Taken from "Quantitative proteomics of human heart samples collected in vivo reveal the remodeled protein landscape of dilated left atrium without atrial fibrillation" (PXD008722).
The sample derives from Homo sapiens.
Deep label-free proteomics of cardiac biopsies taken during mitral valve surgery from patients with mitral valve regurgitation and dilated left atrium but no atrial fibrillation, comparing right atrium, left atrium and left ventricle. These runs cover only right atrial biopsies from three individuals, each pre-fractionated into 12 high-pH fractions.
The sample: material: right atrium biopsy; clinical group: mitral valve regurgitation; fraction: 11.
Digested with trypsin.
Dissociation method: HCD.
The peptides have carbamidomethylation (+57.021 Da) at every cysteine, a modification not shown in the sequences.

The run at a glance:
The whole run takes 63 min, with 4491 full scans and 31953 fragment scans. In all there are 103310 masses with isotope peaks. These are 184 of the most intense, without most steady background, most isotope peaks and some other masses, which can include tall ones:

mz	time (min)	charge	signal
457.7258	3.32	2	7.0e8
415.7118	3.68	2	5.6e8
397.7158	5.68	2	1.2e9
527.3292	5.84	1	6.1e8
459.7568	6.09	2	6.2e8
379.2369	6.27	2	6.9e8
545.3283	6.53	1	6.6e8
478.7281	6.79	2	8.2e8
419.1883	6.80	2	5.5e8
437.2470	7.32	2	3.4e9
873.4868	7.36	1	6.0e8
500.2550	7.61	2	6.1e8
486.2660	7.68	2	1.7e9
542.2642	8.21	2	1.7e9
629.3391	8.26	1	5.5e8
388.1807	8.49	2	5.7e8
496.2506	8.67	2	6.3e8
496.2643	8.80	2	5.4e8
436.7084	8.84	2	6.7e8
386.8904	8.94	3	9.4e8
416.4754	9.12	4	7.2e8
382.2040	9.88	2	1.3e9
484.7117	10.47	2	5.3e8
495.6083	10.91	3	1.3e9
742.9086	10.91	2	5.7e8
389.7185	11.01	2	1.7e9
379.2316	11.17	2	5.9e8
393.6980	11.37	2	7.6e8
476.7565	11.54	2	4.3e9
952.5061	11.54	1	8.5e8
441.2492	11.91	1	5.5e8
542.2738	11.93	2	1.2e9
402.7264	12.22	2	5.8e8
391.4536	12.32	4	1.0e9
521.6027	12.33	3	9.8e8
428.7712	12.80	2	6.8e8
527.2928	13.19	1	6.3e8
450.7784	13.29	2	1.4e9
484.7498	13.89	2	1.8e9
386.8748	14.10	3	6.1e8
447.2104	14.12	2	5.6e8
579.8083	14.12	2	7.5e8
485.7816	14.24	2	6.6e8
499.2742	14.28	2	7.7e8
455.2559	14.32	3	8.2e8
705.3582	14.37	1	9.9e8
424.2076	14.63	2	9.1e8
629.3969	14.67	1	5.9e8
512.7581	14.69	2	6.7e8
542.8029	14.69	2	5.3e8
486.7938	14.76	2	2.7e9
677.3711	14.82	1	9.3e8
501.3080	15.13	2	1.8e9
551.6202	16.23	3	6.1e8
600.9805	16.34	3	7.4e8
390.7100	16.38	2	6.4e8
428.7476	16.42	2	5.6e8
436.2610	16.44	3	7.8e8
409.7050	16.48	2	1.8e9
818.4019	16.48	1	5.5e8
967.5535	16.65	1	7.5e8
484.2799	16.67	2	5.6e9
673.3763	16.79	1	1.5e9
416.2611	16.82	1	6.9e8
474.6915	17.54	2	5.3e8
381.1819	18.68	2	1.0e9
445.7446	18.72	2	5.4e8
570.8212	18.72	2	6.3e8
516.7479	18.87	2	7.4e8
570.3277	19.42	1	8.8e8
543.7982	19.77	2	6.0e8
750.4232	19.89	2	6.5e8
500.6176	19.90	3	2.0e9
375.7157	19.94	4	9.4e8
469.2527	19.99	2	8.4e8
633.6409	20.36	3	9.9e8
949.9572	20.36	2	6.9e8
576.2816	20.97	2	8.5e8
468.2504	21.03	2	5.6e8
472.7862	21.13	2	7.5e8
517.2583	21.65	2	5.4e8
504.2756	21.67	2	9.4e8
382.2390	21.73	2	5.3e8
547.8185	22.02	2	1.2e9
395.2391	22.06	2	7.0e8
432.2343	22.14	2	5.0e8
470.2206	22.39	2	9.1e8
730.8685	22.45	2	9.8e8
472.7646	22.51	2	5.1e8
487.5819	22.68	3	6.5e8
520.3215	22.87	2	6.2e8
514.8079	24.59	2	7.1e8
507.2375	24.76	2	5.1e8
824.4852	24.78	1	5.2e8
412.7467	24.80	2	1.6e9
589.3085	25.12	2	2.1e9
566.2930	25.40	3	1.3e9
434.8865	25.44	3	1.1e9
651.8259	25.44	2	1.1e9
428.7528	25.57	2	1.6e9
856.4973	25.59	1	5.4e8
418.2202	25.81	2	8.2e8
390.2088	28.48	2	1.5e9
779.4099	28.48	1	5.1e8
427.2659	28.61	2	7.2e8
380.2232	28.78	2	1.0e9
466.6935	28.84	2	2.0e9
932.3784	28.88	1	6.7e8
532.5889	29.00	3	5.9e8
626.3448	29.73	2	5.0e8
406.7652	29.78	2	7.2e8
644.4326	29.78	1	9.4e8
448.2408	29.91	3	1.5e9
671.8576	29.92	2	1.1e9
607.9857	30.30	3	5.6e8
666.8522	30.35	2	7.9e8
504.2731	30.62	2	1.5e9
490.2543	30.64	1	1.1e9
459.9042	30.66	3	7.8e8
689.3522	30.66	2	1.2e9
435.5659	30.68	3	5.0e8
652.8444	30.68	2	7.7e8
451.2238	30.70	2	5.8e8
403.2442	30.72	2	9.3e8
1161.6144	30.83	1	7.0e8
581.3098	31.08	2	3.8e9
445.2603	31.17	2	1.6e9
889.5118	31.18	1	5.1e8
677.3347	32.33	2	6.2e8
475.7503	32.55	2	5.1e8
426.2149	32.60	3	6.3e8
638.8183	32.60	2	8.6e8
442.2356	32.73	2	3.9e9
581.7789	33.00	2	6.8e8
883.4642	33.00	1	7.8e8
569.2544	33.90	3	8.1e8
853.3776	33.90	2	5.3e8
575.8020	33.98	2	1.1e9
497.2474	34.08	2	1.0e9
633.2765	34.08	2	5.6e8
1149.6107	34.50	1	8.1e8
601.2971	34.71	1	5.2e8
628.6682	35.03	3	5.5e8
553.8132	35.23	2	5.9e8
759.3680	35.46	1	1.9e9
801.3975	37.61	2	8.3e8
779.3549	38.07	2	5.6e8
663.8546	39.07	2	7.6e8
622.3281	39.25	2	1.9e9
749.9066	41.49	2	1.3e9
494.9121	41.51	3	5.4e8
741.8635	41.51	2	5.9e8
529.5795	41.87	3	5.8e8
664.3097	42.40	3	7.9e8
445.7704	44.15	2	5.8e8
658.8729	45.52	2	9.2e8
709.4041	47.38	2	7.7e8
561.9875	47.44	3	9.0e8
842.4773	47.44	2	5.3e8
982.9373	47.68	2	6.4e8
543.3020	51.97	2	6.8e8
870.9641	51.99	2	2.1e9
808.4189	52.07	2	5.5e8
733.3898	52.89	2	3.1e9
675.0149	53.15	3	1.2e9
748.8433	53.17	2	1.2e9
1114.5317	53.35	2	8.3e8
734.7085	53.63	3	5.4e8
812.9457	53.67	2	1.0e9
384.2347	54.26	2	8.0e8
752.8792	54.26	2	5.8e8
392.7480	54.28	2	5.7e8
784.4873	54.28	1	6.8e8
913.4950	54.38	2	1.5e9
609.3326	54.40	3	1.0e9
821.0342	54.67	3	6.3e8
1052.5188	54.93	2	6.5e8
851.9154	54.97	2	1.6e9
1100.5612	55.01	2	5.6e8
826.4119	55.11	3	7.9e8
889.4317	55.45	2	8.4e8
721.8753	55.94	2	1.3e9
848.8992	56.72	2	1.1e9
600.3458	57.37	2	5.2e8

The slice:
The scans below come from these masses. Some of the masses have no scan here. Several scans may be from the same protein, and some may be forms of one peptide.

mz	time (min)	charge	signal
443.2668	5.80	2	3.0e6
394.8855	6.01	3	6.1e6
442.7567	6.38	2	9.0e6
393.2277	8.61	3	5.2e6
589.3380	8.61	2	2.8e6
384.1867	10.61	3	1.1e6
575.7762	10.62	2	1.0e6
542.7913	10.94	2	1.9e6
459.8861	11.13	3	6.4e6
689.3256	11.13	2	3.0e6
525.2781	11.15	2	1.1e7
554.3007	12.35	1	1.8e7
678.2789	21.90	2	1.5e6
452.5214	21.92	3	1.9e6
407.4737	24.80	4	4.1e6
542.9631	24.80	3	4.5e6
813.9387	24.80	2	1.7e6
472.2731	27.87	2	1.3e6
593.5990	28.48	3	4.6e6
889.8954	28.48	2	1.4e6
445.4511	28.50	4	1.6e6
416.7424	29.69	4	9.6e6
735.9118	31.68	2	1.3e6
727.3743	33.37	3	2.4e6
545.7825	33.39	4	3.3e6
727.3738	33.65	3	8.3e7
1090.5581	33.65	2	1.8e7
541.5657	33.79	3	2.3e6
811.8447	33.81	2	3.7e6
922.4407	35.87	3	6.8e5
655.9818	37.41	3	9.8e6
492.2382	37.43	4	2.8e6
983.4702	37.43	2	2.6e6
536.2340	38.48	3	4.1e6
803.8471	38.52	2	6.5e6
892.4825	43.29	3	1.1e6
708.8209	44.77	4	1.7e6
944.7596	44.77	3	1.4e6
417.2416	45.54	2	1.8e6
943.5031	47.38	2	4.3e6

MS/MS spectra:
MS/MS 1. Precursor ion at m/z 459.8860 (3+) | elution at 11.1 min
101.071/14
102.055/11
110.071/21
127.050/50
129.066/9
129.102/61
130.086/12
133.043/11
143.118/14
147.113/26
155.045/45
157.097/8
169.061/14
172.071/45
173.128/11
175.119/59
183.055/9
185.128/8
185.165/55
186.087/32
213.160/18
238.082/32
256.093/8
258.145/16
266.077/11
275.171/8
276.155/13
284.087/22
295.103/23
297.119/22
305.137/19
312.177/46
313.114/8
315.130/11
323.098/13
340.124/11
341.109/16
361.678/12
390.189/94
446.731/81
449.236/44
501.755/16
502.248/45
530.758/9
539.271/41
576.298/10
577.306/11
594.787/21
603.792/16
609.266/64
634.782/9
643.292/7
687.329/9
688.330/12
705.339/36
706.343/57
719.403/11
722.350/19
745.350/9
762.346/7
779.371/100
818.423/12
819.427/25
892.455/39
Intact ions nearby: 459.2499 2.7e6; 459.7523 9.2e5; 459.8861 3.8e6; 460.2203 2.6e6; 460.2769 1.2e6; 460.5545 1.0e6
Explained peaks: 101.071 imm(Q), 102.055 imm(E), 110.071 imm(H), 133.043 imm(C(cam)), 155.045 b2-NH3, 172.071 b2, 175.119 y1, 186.087 internal-GQ, 284.087 b3-NH3, 297.119 internal-EGQ-H2O, 305.137 y4^2, 312.177 y2, 315.130 internal-EGQ, 340.124 b4-H2O, 341.109 b4-NH3, 361.678 y5^2, 390.189 y6^2, 446.731 y7^2, 449.236 y3, 502.248 y8-NH3^2, 530.758 y9-NH3^2, 539.271 y9^2, 594.787 y10-H2O^2, 603.792 y10^2, 609.266 y4, 722.350 y5, 762.346 y6-NH3, 779.371 y6, 892.455 y7
Possible sequences:
1. GNEGQLGLCHHR - 99%

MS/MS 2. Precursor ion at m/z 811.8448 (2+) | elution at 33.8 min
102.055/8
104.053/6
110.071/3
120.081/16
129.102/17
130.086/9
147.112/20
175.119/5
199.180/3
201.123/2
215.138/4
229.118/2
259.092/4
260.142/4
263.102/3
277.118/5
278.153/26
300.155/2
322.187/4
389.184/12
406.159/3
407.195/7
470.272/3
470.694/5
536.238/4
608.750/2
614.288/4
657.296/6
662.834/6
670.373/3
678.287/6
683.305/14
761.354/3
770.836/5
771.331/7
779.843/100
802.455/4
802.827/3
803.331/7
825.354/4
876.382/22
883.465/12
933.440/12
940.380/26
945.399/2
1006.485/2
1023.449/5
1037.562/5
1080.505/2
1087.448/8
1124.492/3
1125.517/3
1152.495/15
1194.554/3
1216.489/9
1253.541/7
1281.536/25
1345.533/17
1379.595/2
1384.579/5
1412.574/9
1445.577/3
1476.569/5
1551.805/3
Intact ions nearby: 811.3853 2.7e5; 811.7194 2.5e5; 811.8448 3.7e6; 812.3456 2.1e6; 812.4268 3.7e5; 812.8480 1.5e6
Explained peaks: 102.055 imm(E), 104.053 imm(M), 120.081 imm(F), 129.102 y1-H2O, 130.086 y1-NH3, 147.112 y1, 260.142 y2-H2O, 278.153 y2, 389.184 y3-H2O, 406.159 internal-FEE, 407.195 y3, 470.694 b8^2, 536.238 y4, 608.750 b10^2, 614.288 b6-CH4SO, 678.287 b6, 683.305 y5, 761.354 b7-CH4SO, 779.843 precursor-CH4SO^2, 803.331 precursor-NH3^2, 825.354 b7, 876.382 b8-CH4SO, 940.380 b8, 945.399 y7, 1023.449 b9-CH4SO, 1087.448 b9, 1152.495 b10-CH4SO, 1216.489 b10, 1281.536 b11-CH4SO, 1345.533 b11, 1412.574 b12-CH4SO, 1476.569 b12
Possible sequences:
1. RM(+15.99)TGSEFDFEEMK - 99%

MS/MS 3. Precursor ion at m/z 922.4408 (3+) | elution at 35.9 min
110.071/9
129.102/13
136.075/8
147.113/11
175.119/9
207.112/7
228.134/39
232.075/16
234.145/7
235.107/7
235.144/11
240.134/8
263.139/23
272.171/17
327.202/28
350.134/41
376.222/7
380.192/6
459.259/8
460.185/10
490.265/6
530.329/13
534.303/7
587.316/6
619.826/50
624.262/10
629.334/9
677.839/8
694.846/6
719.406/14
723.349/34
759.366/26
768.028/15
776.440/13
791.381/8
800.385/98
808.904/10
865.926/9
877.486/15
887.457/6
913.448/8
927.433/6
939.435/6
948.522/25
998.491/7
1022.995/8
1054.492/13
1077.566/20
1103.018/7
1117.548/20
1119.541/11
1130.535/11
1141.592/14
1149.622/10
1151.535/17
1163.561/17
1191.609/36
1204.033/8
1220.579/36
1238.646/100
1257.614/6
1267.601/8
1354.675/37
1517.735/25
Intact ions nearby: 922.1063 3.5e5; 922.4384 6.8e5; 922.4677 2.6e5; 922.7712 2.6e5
Explained peaks: 110.071 imm(H), 129.102 y1-H2O, 147.113 y1, 232.075 b2, 460.185 b4, 530.329 y5, 887.457 y10, 927.433 b9, 939.435 b17^2, 998.491 y11-NH3, 1117.548 y22^2, 1130.535 y12, 1267.601 y13
Possible sequences:
1. ACVEAPKGNPICSLHDQGAGGN(+0.98)GNVLK via the M+1 peak - 70%
2. other - 30%

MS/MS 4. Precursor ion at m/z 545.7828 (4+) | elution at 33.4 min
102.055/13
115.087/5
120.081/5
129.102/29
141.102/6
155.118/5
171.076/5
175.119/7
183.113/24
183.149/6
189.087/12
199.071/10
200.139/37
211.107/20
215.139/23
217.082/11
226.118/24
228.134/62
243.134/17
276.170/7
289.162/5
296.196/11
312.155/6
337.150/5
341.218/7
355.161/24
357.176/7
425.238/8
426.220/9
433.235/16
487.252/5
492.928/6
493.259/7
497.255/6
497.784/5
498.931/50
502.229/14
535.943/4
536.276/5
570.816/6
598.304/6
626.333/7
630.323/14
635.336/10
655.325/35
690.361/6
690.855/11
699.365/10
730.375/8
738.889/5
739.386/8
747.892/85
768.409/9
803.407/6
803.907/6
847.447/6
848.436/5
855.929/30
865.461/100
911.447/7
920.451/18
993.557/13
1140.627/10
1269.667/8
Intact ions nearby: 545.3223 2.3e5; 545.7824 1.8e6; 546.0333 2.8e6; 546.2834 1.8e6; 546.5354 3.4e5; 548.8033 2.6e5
Explained peaks: 102.055 imm(E), 120.081 imm(F), 175.119 y1, 189.087 internal-ES-CO, 199.071 internal-ES-H2O, 200.139 a2, 211.107 b2-NH3, 215.139 internal-LE-CO, 217.082 internal-ES, 226.118 internal-PQ, 228.134 b2, 243.134 internal-LE, 276.170 internal-FK, 289.162 y2, 337.150 internal-EPQ-H2O, 341.218 b3, 355.161 internal-EPQ, 357.176 internal-NLE, 426.220 y3, 433.235 y8^2, 497.255 y4, 498.931 y13^3, 502.229 internal-PQEF, 570.816 y10^2, 598.304 y5, 626.333 y11-H2O^2, 630.323 internal-PQEFK, 635.336 y11^2, 655.325 y6, 690.361 y12-H2O^2, 690.855 y12-NH3^2, 699.365 y12^2, 738.889 y13-H2O^2, 739.386 y13-NH3^2, 747.892 y13^2, 768.409 y7, 803.407 y14-H2O^2, 803.907 y14-NH3^2, 847.447 y8-H2O, 848.436 y8-NH3, 855.929 y15^2, 865.461 y8, 911.447 b8, 920.451 y16^2, 993.557 y9, 1140.627 y10, 1269.667 y11
Possible sequences:
1. INLESEPQEFKPIGTAHNR - 99%

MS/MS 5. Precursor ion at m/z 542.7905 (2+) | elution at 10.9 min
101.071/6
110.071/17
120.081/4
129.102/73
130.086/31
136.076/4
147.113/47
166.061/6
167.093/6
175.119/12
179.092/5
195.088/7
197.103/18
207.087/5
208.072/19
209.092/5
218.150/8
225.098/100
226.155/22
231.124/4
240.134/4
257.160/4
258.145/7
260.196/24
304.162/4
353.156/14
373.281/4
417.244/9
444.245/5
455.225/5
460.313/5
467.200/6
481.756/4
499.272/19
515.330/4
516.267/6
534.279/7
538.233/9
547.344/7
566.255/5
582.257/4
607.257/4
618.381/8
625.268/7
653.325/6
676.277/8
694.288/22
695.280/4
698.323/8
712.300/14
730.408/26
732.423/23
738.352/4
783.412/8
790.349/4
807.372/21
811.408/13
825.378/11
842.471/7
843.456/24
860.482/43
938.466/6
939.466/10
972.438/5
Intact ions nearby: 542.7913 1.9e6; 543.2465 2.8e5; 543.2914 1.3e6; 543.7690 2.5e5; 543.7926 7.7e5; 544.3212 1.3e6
Explained peaks: 101.071 imm(Q), 110.071 imm(H), 129.102 y1-H2O, 130.086 y1-NH3, 147.113 y1, 197.103 a2, 207.087 b2-H2O, 225.098 b2, 260.196 y2, 353.156 b3, 373.281 y3, 460.313 y4, 467.200 b4, 499.272 y9^2, 534.279 precursor-NH3^2, 538.233 b5, 547.344 y5, 607.257 b6-H2O, 618.381 y6, 625.268 b6, 694.288 b7-H2O, 695.280 b7-NH3, 712.300 b7, 732.423 y7, 807.372 b8-H2O, 825.378 b8, 842.471 y8-H2O, 843.456 y8-NH3, 860.482 y8, 938.466 b9
Possible sequences:
1. SHQNASSIIK - 99%

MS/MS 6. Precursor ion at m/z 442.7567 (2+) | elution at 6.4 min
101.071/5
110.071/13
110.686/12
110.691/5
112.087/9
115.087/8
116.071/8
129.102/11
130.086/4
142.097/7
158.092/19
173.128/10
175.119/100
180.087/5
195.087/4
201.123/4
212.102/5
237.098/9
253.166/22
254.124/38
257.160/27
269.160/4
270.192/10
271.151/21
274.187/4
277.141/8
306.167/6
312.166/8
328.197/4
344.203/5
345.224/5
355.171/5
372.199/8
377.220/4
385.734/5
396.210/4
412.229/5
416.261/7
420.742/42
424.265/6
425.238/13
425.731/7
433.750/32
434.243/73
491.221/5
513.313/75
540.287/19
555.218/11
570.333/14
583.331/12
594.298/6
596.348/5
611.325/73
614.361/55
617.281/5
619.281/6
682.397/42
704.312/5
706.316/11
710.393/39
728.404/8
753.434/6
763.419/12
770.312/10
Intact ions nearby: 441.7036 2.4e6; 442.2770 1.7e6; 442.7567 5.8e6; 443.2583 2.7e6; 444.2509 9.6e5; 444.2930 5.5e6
Explained peaks: 112.087 imm(R-NH3), 158.092 y1-NH3, 175.119 y1, 254.124 b2-NH3, 257.160 y5^2, 271.151 b2, 274.187 y2, 306.167 b6^2, 328.197 y3-NH3, 344.203 a3, 345.224 y3, 355.171 b3-NH3, 372.199 b3, 377.220 y7-NH3^2, 385.734 y7^2, 416.261 y4, 433.750 precursor-H2O^2, 434.243 precursor-NH3^2, 513.313 y5, 540.287 b5, 583.331 a6, 594.298 b6-NH3, 596.348 y6-H2O, 611.325 b6, 614.361 y6, 682.397 a7, 710.393 b7, 753.434 y7-NH3
Possible sequences:
1. NRTPAAVR - 99%

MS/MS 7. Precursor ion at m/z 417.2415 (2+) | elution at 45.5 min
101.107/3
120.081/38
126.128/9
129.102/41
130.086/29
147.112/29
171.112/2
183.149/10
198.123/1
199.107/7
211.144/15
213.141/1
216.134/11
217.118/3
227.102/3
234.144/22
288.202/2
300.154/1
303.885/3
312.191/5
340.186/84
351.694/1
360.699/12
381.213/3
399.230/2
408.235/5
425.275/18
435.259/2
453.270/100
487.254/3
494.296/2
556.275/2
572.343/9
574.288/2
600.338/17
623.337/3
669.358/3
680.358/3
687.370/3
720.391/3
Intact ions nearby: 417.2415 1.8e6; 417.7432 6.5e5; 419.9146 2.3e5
Explained peaks: 101.107 imm(K), 120.081 imm(F), 129.102 y1-H2O, 130.086 y1-NH3, 147.112 y1, 183.149 internal-PI-CO, 199.107 a2, 211.144 internal-PI, 216.134 y2-H2O, 217.118 y2-NH3, 227.102 b2, 234.144 y2, 312.191 a3, 340.186 b3, 381.213 y3, 408.235 precursor-H2O^2, 425.275 a4, 435.259 b4-H2O, 453.270 b4, 494.296 y4, 572.343 a5, 600.338 b5, 669.358 b6-H2O, 687.370 b6
Possible sequences:
1. EPIIFSK - 80%
2. other - 20%

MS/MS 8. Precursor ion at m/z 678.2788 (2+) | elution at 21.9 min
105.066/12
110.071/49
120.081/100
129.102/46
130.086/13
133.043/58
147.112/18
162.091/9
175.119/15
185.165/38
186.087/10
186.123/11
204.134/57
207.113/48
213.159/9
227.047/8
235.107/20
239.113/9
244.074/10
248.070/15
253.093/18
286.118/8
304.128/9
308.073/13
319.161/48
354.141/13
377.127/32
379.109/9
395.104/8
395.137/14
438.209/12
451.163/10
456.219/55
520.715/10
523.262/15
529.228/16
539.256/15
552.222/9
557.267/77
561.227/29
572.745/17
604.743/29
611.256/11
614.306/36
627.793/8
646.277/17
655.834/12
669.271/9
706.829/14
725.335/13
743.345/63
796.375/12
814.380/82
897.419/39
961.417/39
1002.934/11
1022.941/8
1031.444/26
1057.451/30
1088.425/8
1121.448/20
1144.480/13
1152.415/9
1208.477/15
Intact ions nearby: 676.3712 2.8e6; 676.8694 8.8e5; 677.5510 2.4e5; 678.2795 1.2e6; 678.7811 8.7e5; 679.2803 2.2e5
Explained peaks: 110.071 imm(H), 120.081 imm(F), 129.102 y1-H2O, 130.086 y1-NH3, 133.043 imm(C(cam)), 147.112 y1, 186.123 y2-H2O, 204.134 y2, 207.113 a2, 235.107 b2, 239.113 internal-TH, 248.070 internal-SC, 253.093 internal-HD, 308.073 internal-CM(+15.99), 319.161 y3, 354.141 internal-THD, 377.127 b3-H2O, 379.109 internal-CM(+15.99)A, 395.104 internal-SCM(+15.99), 395.137 b3, 438.209 y4-H2O, 456.219 y4, 529.228 y9-CH4SO^2, 539.256 y5-H2O, 552.222 y9-H2O^2, 557.267 y5, 561.227 y9^2, 572.745 y10-CH4SO^2, 604.743 y10^2, 646.277 precursor-CH4SO^2, 669.271 precursor-H2O^2, 725.335 y6-H2O, 743.345 y6, 796.375 y7-H2O, 814.380 y7, 897.419 y8-CH4SO, 961.417 y8, 1057.451 y9-CH4SO, 1088.425 b9-CH4SO, 1121.448 y9, 1144.480 y10-CH4SO, 1152.415 b9, 1208.477 y10
Possible sequences:
1. FSCM(+15.99)AWTHDGK - 99%

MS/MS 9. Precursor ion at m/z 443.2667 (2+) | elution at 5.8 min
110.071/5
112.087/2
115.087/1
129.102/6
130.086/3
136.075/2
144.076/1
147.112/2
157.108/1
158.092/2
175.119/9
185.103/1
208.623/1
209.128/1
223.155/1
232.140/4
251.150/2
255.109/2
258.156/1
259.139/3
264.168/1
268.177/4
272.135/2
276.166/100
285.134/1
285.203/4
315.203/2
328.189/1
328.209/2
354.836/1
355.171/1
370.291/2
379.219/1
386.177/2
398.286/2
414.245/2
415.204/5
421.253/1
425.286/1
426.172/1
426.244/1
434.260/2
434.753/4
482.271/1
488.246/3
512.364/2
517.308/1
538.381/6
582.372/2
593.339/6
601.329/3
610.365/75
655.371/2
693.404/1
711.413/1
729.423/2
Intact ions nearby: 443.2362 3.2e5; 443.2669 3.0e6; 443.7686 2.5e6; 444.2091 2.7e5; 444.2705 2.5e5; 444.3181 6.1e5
Explained peaks: 112.087 imm(R-NH3), 157.108 y1-H2O, 158.092 y1-NH3, 175.119 y1, 258.156 y2-H2O, 259.139 y2-NH3, 268.177 b2-NH3, 276.166 y2, 285.203 b2, 370.291 a3, 379.219 y6^2, 398.286 b3, 434.260 precursor-H2O^2, 434.753 precursor-NH3^2, 482.271 internal-RIPD, 488.246 y4, 582.372 a5, 593.339 b5-NH3, 601.329 y5, 610.365 b5, 693.404 b6-H2O, 711.413 b6
Possible sequences:
1. KRIPDTR - 99%

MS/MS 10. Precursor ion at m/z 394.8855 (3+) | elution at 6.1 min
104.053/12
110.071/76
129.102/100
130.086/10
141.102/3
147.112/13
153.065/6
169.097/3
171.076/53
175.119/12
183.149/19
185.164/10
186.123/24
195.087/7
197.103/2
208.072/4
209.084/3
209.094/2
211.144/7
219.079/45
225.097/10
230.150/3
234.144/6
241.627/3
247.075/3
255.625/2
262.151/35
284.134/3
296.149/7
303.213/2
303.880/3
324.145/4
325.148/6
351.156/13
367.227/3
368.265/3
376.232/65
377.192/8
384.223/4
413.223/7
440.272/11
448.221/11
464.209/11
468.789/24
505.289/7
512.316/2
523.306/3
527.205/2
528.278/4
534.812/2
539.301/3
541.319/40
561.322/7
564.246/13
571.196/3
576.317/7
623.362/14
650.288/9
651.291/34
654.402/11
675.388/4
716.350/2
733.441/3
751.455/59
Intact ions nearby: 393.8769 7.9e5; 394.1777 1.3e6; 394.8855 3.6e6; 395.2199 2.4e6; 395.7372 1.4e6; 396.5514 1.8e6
Explained peaks: 104.053 imm(M), 110.071 imm(H), 129.102 y1-H2O, 130.086 y1-NH3, 147.112 y1, 183.149 internal-PI-CO, 186.123 internal-GK, 211.144 internal-PI, 219.079 a2, 247.075 b2, 303.213 y2, 367.227 y6-H2O^2, 376.232 y6^2, 440.272 y3, 468.789 y8^2, 523.306 y4-H2O, 541.319 y4, 654.402 y5, 733.441 y6-H2O, 751.455 y6
Possible sequences:
1. DMGKPITHRK - 99%

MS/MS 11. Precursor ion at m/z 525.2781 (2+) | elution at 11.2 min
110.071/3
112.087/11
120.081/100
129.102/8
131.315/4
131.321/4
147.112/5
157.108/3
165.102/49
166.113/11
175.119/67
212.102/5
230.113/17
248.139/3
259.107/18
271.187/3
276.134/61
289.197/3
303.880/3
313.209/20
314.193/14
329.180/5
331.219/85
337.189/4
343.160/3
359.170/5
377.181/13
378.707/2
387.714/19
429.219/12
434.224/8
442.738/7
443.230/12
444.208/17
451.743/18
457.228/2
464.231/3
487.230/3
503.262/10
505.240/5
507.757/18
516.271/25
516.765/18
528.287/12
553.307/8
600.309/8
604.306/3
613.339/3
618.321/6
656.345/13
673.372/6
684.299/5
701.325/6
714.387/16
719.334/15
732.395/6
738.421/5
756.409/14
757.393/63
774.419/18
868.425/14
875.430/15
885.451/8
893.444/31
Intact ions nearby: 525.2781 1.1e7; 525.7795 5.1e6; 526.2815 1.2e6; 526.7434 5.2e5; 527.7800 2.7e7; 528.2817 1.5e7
Explained peaks: 112.087 imm(R-NH3), 120.081 imm(F), 157.108 y1-H2O, 175.119 y1, 212.102 internal-QT-H2O, 230.113 internal-QT, 248.139 a2, 259.107 b2-NH3, 276.134 b2, 313.209 y2-H2O, 314.193 y2-NH3, 329.180 internal-TQV, 331.219 y2, 337.189 y5^2, 343.160 internal-QVD, 359.170 b3-H2O, 377.181 b3, 378.707 y6-H2O^2, 387.714 y6^2, 429.219 y3-NH3, 442.738 y7-H2O^2, 443.230 y7-NH3^2, 444.208 internal-TQVD, 451.743 y7^2, 487.230 b4-H2O, 505.240 b4, 516.271 precursor-H2O^2, 516.765 precursor-NH3^2, 528.287 y4-NH3, 604.306 b5, 656.345 y5-NH3, 673.372 y5, 701.325 b6-H2O, 719.334 b6, 756.409 y6-H2O, 757.393 y6-NH3, 774.419 y6, 875.430 b7, 885.451 y7-NH3
Possible sequences:
1. FQTQVDRR - 99%

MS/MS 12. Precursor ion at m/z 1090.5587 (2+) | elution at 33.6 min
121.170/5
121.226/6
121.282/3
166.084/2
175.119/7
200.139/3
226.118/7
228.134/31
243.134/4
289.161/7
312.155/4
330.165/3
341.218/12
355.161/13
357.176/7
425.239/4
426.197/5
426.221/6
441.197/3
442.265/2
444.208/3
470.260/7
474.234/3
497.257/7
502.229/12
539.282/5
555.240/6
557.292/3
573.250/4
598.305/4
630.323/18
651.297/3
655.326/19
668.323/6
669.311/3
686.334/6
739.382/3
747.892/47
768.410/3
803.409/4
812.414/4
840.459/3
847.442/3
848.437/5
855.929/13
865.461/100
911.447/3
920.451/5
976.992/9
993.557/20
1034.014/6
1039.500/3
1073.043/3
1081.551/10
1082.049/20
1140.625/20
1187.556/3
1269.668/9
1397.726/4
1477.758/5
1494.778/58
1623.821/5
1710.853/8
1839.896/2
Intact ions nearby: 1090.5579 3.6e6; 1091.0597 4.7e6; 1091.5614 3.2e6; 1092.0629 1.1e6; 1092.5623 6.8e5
The same neutral mass as scan 4, at another charge and at about the same time. Recurring here: that scan's y7, y8, y9, y10, y11, y13^2, y15^2 and y16^2.
Explained peaks: 175.119 y1, 200.139 a2, 226.118 internal-PQ, 228.134 b2, 243.134 internal-LE, 289.161 y2, 312.155 internal-LES-H2O, 330.165 internal-LES, 341.218 b3, 355.161 internal-EPQ, 357.176 internal-NLE, 426.221 y3, 442.265 a4, 444.208 internal-NLES, 470.260 b4, 497.257 y4, 502.229 internal-PQEF, 539.282 b5-H2O, 557.292 b5, 598.305 y5, 630.323 internal-PQEFK, 655.326 y6, 668.323 b6-H2O, 669.311 b6-NH3, 686.334 b6, 739.382 y13-NH3^2, 747.892 y13^2, 768.410 y7, 803.409 y14-H2O^2, 812.414 y14^2, 848.437 y8-NH3, 855.929 y15^2, 865.461 y8, 911.447 b8, 920.451 y16^2, 976.992 y17^2, 993.557 y9, 1034.014 y18^2, 1081.551 precursor-H2O^2, 1082.049 precursor-NH3^2, 1140.625 y10, 1187.556 b10, 1269.668 y11, 1397.726 y12, 1477.758 y13-NH3, 1494.778 y13, 1623.821 y14, 1710.853 y15, 1839.896 y16
Possible sequences:
1. INLESEPQEFKPIGTAHNR - 99%

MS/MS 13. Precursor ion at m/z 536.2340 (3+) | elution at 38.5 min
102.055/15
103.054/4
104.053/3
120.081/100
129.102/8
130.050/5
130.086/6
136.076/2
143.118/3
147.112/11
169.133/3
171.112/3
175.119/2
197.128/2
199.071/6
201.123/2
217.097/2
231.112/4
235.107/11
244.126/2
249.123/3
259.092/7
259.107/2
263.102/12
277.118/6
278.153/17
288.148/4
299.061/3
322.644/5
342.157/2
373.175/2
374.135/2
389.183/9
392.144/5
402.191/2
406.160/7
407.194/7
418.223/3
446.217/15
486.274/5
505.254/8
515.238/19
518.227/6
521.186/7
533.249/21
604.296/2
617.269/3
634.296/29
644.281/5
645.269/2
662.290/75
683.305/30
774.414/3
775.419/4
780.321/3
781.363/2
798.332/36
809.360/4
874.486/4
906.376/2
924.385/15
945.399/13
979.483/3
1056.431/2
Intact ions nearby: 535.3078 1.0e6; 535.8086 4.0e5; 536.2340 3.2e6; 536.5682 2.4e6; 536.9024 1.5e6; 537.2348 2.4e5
Relative to scan 2, the neutral mass is about 15.99 Da lighter. Shared peaks include that scan's y1, y2, y3, y5 and y7. Moved by the same mass: that scan's b6 to 662.290, b7 to 809.360, b8 to 924.385.
Explained peaks: 102.055 imm(E), 104.053 imm(M), 120.081 imm(F), 129.102 y1-H2O, 130.086 y1-NH3, 147.112 y1, 235.107 internal-FD-CO, 249.123 internal-EF-CO, 259.092 internal-EE, 259.107 internal-EF-H2O, 263.102 internal-FD, 277.118 internal-EF, 278.153 y2, 288.148 b2, 322.644 b6-H2O^2, 342.157 y5^2, 374.135 internal-EFD-H2O, 389.183 y3-H2O, 392.144 internal-EFD, 406.160 internal-FEE, 407.194 y3, 418.223 a4, 446.217 b4, 505.254 a5, 515.238 b5-H2O, 518.227 y4-H2O, 521.186 internal-DFEE, 533.249 b5, 634.296 a6, 644.281 b6-H2O, 645.269 b6-NH3, 662.290 b6, 683.305 y5, 780.321 y6-H2O, 781.363 a7, 798.332 y6, 809.360 b7, 906.376 b8-H2O, 924.385 b8, 945.399 y7, 1056.431 y8-H2O
Possible sequences:
1. RMTGSEFDFEEMK - 99%

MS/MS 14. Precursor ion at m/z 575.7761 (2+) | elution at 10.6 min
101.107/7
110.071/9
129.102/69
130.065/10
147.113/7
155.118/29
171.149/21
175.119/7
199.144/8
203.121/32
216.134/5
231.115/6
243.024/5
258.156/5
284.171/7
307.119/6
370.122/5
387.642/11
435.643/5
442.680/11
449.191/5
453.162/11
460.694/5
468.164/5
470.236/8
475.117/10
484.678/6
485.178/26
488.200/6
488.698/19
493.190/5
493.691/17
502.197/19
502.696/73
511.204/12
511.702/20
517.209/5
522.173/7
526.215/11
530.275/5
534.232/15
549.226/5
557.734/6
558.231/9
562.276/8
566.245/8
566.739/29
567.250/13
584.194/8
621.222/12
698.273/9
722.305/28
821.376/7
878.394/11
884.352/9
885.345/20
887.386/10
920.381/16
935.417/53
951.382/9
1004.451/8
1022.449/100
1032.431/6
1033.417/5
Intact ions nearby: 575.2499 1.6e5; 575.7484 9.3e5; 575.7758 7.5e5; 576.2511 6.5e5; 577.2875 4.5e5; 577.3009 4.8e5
Explained peaks: 101.107 a1, 175.119 y1, 216.134 b2, 449.191 y3, 562.276 y4, 722.305 y5, 821.376 y6, 878.394 y7, 935.417 y8, 1022.449 y9
Possible sequences:
1. KSGGVCLNCR - 99%

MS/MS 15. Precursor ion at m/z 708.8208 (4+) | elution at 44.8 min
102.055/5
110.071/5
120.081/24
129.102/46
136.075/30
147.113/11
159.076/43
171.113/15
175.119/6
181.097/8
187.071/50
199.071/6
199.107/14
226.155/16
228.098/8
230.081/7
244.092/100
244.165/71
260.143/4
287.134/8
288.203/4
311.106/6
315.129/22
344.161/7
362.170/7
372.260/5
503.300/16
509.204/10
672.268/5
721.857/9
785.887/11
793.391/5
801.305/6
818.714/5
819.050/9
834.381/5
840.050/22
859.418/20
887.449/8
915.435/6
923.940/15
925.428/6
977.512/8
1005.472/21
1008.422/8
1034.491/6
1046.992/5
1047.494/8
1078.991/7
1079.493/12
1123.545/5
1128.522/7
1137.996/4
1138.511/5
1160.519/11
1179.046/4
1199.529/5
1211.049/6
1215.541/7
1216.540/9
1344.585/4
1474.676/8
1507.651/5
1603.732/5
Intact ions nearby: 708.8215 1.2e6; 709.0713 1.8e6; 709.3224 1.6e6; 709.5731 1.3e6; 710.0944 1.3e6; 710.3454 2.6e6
Explained peaks: 102.055 imm(E), 120.081 imm(F), 129.102 y1-H2O, 136.075 imm(Y), 147.113 y1, 159.076 a2, 171.113 internal-PT-CO, 181.097 internal-PT-H2O, 187.071 b2, 199.107 internal-PT, 226.155 y2-H2O, 244.092 b3, 244.165 y2, 260.143 internal-MK, 287.134 a4, 311.106 internal-YM(+15.99), 315.129 b4, 344.161 internal-PTY-H2O, 362.170 internal-PTY, 372.260 y3, 503.300 y4, 509.204 internal-PTYM(+15.99), 672.268 internal-PTYM(+15.99)Y, 721.857 y12^2, 785.887 y13^2, 801.305 internal-PTYM(+15.99)YE, 840.050 y20^3, 859.418 y14^2, 915.435 y15-NH3^2, 923.940 y15^2, 1005.472 y16^2, 1046.992 y17-CH4SO^2, 1047.494 y17-CH4SO^2 13C, 1078.991 y17^2, 1079.493 y17^2 13C, 1123.545 y10, 1128.522 y18-CH4SO^2, 1160.519 y18^2, 1179.046 y19-CH4SO^2, 1211.049 y19^2
Possible sequences:
1. DAGAPTYM(+15.99)YEFQYRPSFSSDMKPK - 99%

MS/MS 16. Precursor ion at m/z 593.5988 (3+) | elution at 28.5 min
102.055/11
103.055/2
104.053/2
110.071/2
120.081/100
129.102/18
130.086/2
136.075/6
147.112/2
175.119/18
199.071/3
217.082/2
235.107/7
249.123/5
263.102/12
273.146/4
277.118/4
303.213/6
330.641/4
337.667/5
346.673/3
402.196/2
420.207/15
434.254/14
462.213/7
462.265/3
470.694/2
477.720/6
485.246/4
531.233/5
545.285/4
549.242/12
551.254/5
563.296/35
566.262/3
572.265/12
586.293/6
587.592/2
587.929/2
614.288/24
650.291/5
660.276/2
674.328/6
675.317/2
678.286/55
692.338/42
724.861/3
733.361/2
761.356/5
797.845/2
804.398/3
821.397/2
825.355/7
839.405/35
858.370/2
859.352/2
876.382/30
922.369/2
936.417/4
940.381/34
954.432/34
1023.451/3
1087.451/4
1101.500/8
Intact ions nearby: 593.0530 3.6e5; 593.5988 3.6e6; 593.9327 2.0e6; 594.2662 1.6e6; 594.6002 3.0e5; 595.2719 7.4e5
Against scan 2, this peptide measures about 156.10 Da heavier. Shared peaks include scan 2's b6, b7, b8, b8^2 and b9. Moved by the same mass: that scan's y1 to 303.213 (y2 here), y2 to 434.254 (y3 here), y3 to 563.296 (y4 here), y4 to 692.338 (y5 here), y5 to 839.405 (y6 here).
Explained peaks: 102.055 imm(E), 104.053 imm(M), 120.081 imm(F), 175.119 y1, 199.071 internal-SE-H2O, 217.082 internal-SE, 235.107 internal-FD-CO, 249.123 internal-EF-CO, 263.102 internal-FD, 273.146 y4-H2O^2, 277.118 internal-EF, 303.213 y2, 330.641 b6-H2O^2, 337.667 y5-H2O^2, 346.673 y5^2, 420.207 y6^2, 434.254 y3, 462.213 b4, 470.694 b8^2, 477.720 y7^2, 485.246 b5-CH4SO, 531.233 b5-H2O, 545.285 y4-H2O, 549.242 b5, 551.254 y8^2, 563.296 y4, 572.265 precursor-CH4SO^3, 587.592 precursor-H2O^3, 587.929 precursor-H2O^3 13C, 614.288 b6-CH4SO, 650.291 y10-H2O^2, 660.276 b6-H2O, 674.328 y5-H2O, 675.317 y5-NH3, 678.286 b6, 692.338 y5, 761.356 b7-CH4SO, 821.397 y6-H2O, 825.355 b7, 839.405 y6, 876.382 b8-CH4SO, 922.369 b8-H2O, 936.417 y7-H2O, 940.381 b8, 954.432 y7, 1023.451 b9-CH4SO, 1087.451 b9, 1101.500 y8
Possible sequences:
1. RM(+15.99)TGSEFDFEEMKR - 99%

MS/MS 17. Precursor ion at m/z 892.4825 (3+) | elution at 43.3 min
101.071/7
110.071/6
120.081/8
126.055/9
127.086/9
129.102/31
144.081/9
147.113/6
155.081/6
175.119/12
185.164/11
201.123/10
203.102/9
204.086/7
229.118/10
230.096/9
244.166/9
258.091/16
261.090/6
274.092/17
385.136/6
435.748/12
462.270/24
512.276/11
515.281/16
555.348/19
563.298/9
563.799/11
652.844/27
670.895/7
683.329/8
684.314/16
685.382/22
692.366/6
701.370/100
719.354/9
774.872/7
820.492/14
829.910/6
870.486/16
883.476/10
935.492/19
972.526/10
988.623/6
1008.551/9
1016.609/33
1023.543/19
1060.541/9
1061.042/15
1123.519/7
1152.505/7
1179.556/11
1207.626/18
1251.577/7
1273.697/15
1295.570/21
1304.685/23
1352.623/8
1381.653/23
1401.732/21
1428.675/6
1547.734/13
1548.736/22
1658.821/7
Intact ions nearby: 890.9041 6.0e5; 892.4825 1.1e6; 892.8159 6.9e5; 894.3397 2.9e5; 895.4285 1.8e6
Explained peaks: 127.086 internal-PG-CO, 129.102 y1-H2O, 147.113 y1, 155.081 internal-PG, 201.123 a2, 229.118 b2, 230.096 internal-PC-CO, 244.166 y2, 258.091 internal-PC, 462.270 internal-PPAPV, 512.276 y11^2, 515.281 y5, 555.348 b5, 652.844 y14^2, 685.382 y7, 692.366 y15-H2O^2, 701.370 y15^2, 820.492 b8, 829.910 y17^2, 988.623 a10, 1016.609 b10, 1023.543 y11, 1060.541 y22^2, 1061.042 y22^2 13C, 1207.626 y13, 1273.697 b12, 1304.685 y14, 1401.732 y15, 1658.821 y17
Possible sequences:
1. VEVKVPPAPVPCPPPSPGPSAVPSSPK via the M+1 peak - 90%

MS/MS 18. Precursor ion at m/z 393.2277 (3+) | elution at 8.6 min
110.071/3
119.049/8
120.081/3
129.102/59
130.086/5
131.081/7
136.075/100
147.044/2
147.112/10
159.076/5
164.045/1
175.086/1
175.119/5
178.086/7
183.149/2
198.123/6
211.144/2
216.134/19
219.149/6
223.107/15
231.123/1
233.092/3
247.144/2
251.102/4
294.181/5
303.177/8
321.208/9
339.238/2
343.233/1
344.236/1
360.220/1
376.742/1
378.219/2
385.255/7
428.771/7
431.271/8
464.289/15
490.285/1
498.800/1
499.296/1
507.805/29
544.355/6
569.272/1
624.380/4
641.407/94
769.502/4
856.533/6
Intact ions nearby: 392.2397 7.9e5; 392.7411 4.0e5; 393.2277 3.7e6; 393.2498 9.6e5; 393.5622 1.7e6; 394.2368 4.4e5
Explained peaks: 131.081 internal-SA-CO, 136.075 imm(Y), 159.076 internal-SA, 175.119 y1, 183.149 internal-PL-CO, 198.123 internal-SK-H2O, 211.144 internal-PL, 216.134 internal-SK, 223.107 a2, 233.092 b2-H2O, 251.102 b2, 303.177 y3, 321.208 y6^2, 339.238 internal-KPL, 376.742 y7-NH3^2, 385.255 y7^2, 428.771 y8^2, 431.271 y4, 464.289 y9^2, 498.800 y10-H2O^2, 499.296 y10-NH3^2, 507.805 y10^2, 544.355 y5, 624.380 y6-NH3, 641.407 y6, 769.502 y7, 856.533 y8
Possible sequences:
1. YSASKPLKGAR - 99%

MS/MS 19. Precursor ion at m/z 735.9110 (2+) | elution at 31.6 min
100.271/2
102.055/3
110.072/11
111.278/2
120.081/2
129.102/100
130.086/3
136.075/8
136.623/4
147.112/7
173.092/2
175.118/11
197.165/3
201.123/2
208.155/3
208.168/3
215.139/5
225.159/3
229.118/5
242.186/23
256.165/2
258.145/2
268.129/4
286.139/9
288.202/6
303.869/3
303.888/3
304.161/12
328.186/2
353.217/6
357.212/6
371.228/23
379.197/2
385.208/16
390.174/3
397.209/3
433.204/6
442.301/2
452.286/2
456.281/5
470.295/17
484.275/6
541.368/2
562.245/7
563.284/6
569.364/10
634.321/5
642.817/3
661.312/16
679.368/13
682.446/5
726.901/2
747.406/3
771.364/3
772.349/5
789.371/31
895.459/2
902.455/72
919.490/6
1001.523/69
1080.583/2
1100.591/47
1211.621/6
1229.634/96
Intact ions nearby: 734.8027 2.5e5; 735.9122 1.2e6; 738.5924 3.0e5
Explained peaks: 102.055 imm(E), 175.118 y1, 201.123 internal-EV-CO, 225.159 b2-NH3, 229.118 internal-EV, 242.186 b2, 258.145 internal-KE, 304.161 y2, 328.186 internal-EVV, 353.217 b3-H2O, 357.212 internal-KEV, 371.228 b3, 433.204 y3, 442.301 a4, 452.286 b4-H2O, 456.281 internal-KEVV, 470.295 b4, 541.368 a5, 562.245 y4, 569.364 b5, 661.312 y5, 679.368 y11^2, 682.446 b6, 726.901 precursor-H2O^2, 771.364 y6-H2O, 772.349 y6-NH3, 789.371 y6, 902.455 y7, 1001.523 y8, 1100.591 y9, 1211.621 y10-H2O, 1229.634 y10
Possible sequences:
1. LKEVVLQVEEER - 99%

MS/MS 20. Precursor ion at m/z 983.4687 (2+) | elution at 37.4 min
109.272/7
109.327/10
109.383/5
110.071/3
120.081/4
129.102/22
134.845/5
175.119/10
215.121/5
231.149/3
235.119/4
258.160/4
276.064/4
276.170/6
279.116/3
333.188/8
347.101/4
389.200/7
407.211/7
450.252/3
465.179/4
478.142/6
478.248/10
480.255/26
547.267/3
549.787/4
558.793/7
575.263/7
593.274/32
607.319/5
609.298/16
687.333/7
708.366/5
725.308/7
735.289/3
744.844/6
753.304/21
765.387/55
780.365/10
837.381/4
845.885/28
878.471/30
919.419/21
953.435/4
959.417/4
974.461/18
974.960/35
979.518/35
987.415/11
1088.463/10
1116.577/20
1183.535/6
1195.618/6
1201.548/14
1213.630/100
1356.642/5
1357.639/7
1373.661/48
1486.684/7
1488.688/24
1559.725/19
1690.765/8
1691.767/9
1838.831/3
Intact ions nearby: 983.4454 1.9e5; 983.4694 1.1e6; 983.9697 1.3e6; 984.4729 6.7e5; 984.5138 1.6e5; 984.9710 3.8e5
Explained peaks: 110.071 imm(H), 120.081 imm(F), 175.119 y1, 235.119 internal-PH, 258.160 b2-H2O, 276.064 internal-DC, 276.170 b2, 279.116 internal-FM, 333.188 y3, 347.101 internal-ADC, 389.200 b3-H2O, 407.211 b3, 450.252 a4, 465.179 internal-FMAD, 478.142 internal-MADC, 478.248 b4, 480.255 y4, 549.787 y10-H2O^2, 558.793 y10^2, 575.263 b5-H2O, 593.274 b5, 607.319 y11^2, 609.298 y5, 687.333 y12^2, 708.366 y6, 725.308 a6, 735.289 b6-H2O, 744.844 y13^2, 753.304 b6, 765.387 y7, 780.365 y14^2, 837.381 b15-NH3^2, 845.885 b15^2, 878.471 y8, 919.419 y16^2, 959.417 a8, 974.461 precursor-H2O^2, 974.960 precursor-NH3^2, 979.518 y9, 987.415 b8, 1088.463 b9, 1116.577 y10, 1183.535 b10-H2O, 1195.618 y11-H2O, 1201.548 b10, 1213.630 y11, 1356.642 y12-NH3, 1357.639 b12, 1373.661 y12, 1486.684 b13, 1488.688 y13, 1559.725 y14, 1690.765 b15, 1691.767 b15 13C
Possible sequences:
1. KFMADCPHTIGVEFGTR - 99%

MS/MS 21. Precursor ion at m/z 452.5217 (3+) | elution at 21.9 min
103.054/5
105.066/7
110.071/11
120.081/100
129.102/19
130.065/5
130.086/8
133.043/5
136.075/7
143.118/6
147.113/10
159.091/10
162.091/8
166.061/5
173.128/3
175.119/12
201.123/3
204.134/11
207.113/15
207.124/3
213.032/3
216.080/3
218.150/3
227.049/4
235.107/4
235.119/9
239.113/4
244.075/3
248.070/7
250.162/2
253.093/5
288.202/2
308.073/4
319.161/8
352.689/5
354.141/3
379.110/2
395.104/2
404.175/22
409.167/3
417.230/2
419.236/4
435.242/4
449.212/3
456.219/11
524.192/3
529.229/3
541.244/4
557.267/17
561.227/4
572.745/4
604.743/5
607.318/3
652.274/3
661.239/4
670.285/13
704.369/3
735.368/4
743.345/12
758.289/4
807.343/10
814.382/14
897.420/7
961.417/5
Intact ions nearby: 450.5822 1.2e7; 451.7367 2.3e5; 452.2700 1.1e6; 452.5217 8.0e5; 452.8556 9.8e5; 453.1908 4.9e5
The same neutral mass as scan 8, at another charge and at about the same time. Shared peaks include that scan's y3, y4, y5, y6, y7, y8, y9^2 and y10^2.
Explained peaks: 110.071 imm(H), 120.081 imm(F), 129.102 y1-H2O, 130.086 y1-NH3, 133.043 imm(C(cam)), 147.113 y1, 159.091 imm(W), 204.134 y2, 207.113 a2, 235.107 b2, 239.113 internal-TH, 248.070 internal-SC, 253.093 internal-HD, 308.073 internal-CM(+15.99), 319.161 y3, 354.141 internal-THD, 379.110 internal-CM(+15.99)A, 395.104 internal-SCM(+15.99), 456.219 y4, 529.229 y9-CH4SO^2, 557.267 y5, 561.227 y9^2, 572.745 y10-CH4SO^2, 604.743 y10^2, 743.345 y6, 814.382 y7, 897.420 y8-CH4SO, 961.417 y8
Possible sequences:
1. FSCM(+15.99)AWTHDGK - 99%

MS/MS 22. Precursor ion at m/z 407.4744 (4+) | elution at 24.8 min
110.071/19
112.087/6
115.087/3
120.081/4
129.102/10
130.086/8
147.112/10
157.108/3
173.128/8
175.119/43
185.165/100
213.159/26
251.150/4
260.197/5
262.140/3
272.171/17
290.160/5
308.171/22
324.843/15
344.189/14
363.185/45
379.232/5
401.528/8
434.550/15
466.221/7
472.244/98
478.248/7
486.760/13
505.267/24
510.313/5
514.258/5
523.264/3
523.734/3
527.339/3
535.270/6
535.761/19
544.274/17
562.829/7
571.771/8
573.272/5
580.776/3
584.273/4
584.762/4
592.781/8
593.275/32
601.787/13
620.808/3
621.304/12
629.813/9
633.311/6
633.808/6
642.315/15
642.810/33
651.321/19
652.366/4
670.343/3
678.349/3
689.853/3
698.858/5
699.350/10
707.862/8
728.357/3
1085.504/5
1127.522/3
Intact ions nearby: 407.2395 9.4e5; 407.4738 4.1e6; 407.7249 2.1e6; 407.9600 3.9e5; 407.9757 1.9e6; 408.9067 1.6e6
Explained peaks: 112.087 imm(R-NH3), 157.108 y1-H2O, 175.119 y1, 185.165 a2, 213.159 b2, 324.843 y7^3, 344.189 y5^2, 363.185 y8^3, 401.528 y9^3, 434.550 y10^3, 472.244 y11^3, 478.248 y7-NH3^2, 486.760 y7^2, 505.267 y12^3, 510.313 y4-NH3, 527.339 y4, 535.270 y8-H2O^2, 535.761 y8-NH3^2, 544.274 y8^2, 592.781 y9-H2O^2, 593.275 y9-NH3^2, 601.787 y9^2, 642.315 y10-H2O^2, 642.810 y10-NH3^2, 651.321 y10^2, 670.343 y5-NH3, 698.858 y11-H2O^2, 699.350 y11-NH3^2, 707.862 y11^2
Possible sequences:
1. IVLVDDRECPVRR - 99%

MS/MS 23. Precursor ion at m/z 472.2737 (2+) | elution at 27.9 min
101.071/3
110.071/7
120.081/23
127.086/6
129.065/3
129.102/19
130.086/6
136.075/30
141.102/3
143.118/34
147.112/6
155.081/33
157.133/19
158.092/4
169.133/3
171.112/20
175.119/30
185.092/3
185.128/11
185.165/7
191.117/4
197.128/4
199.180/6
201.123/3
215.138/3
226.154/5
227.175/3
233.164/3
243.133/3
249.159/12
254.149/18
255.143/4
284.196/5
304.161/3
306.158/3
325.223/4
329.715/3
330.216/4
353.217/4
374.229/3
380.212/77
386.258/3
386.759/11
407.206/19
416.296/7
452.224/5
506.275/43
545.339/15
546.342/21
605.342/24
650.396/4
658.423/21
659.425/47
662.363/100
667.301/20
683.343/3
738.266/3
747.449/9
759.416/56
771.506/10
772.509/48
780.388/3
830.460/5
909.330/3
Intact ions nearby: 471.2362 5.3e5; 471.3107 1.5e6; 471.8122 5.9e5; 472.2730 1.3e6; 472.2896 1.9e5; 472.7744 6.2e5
Explained peaks: 127.086 internal-PG-CO, 155.081 internal-PG, 157.133 a2, 158.092 y1-NH3, 175.119 y1, 185.128 b2, 201.123 internal-VT, 254.149 internal-PGV, 306.158 y2, 353.217 internal-PGVV, 380.212 y7^2, 407.206 y3, 506.275 y4, 605.342 y5, 662.363 y6, 759.416 y7, 830.460 y8
Possible sequences:
1. IAPGVVTMR - 99%

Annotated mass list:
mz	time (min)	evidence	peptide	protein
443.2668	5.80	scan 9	KRIPDTR	SEPTIN9 (or a close relative)
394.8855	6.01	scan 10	DMGKPITHRK	NTN1
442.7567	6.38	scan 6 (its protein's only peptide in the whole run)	NRTPAAVR	ANP32B (rests on one peptide)
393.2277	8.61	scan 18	YSASKPLKGAR	AHCY
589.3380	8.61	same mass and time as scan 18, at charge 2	YSASKPLKGAR	AHCY
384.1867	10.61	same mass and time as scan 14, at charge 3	KSGGVCLNCR	NTN1
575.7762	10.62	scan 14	KSGGVCLNCR	NTN1
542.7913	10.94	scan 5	SHQNASSIIK	MPDZ
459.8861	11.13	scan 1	GNEGQLGLCHHR	SSC5D
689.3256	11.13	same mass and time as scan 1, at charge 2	GNEGQLGLCHHR	SSC5D
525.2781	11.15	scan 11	FQTQVDRR	SCRN2
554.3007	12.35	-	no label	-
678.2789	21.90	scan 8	FSCM(+15.99)AWTHDGK	PREP
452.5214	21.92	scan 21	FSCM(+15.99)AWTHDGK	PREP
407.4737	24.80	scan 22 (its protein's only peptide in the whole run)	IVLVDDRECPVRR	PFAS (rests on one peptide)
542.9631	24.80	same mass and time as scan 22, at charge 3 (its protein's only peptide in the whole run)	IVLVDDRECPVRR	PFAS (rests on one peptide)
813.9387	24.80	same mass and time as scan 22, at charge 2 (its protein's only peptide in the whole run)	IVLVDDRECPVRR	PFAS (rests on one peptide)
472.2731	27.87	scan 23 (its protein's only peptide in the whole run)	IAPGVVTMR	VCPIP1 (rests on one peptide)
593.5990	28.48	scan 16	RM(+15.99)TGSEFDFEEMKR	GDI2
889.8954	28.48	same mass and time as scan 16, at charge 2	RM(+15.99)TGSEFDFEEMKR	GDI2
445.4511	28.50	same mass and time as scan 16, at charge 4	RM(+15.99)TGSEFDFEEMKR	GDI2
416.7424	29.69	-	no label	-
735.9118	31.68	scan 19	LKEVVLQVEEER	MYH14
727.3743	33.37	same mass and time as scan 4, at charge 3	INLESEPQEFKPIGTAHNR	PDLIM3 (or a close relative)
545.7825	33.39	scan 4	INLESEPQEFKPIGTAHNR	PDLIM3 (or a close relative)
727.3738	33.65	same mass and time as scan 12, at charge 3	INLESEPQEFKPIGTAHNR	PDLIM3 (or a close relative)
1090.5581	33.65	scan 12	INLESEPQEFKPIGTAHNR	PDLIM3 (or a close relative)
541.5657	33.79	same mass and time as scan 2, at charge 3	RM(+15.99)TGSEFDFEEMK	GDI2
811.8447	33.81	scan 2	RM(+15.99)TGSEFDFEEMK	GDI2
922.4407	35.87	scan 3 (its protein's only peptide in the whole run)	ACVEAPKGNPICSLHDQGAGGN(+0.98)GNVLK via the M+1 peak (uncertain)	PFAS, if the peptide is right (rests on one peptide)
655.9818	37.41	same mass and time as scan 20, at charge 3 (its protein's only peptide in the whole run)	KFMADCPHTIGVEFGTR	RAB14 (rests on one peptide)
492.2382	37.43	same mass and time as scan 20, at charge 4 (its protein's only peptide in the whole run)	KFMADCPHTIGVEFGTR	RAB14 (rests on one peptide)
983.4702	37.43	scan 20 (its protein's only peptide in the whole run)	KFMADCPHTIGVEFGTR	RAB14 (rests on one peptide)
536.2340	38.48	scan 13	RMTGSEFDFEEMK	GDI2
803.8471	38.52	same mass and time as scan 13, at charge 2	RMTGSEFDFEEMK	GDI2
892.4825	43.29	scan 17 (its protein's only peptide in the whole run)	VEVKVPPAPVPCPPPSPGPSAVPSSPK via the M+1 peak	BAG3 (rests on one peptide)
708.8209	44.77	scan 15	DAGAPTYM(+15.99)YEFQYRPSFSSDMKPK	CES1
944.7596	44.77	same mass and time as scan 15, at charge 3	DAGAPTYM(+15.99)YEFQYRPSFSSDMKPK	CES1
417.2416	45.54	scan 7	EPIIFSK (uncertain)	FAHD2B (or a close relative), if the peptide is right
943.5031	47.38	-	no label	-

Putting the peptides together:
- Scans 2, 13 and 16: 2 peptides of Rab GDP dissociation inhibitor beta (GDI2, P50395). These scans cover residues 423-436 of its 445 residues.
- Scans 10 and 14: 2 peptides of Netrin-1 (NTN1, O95631). These scans cover residues 363-372 and 390-399 of its 604 residues.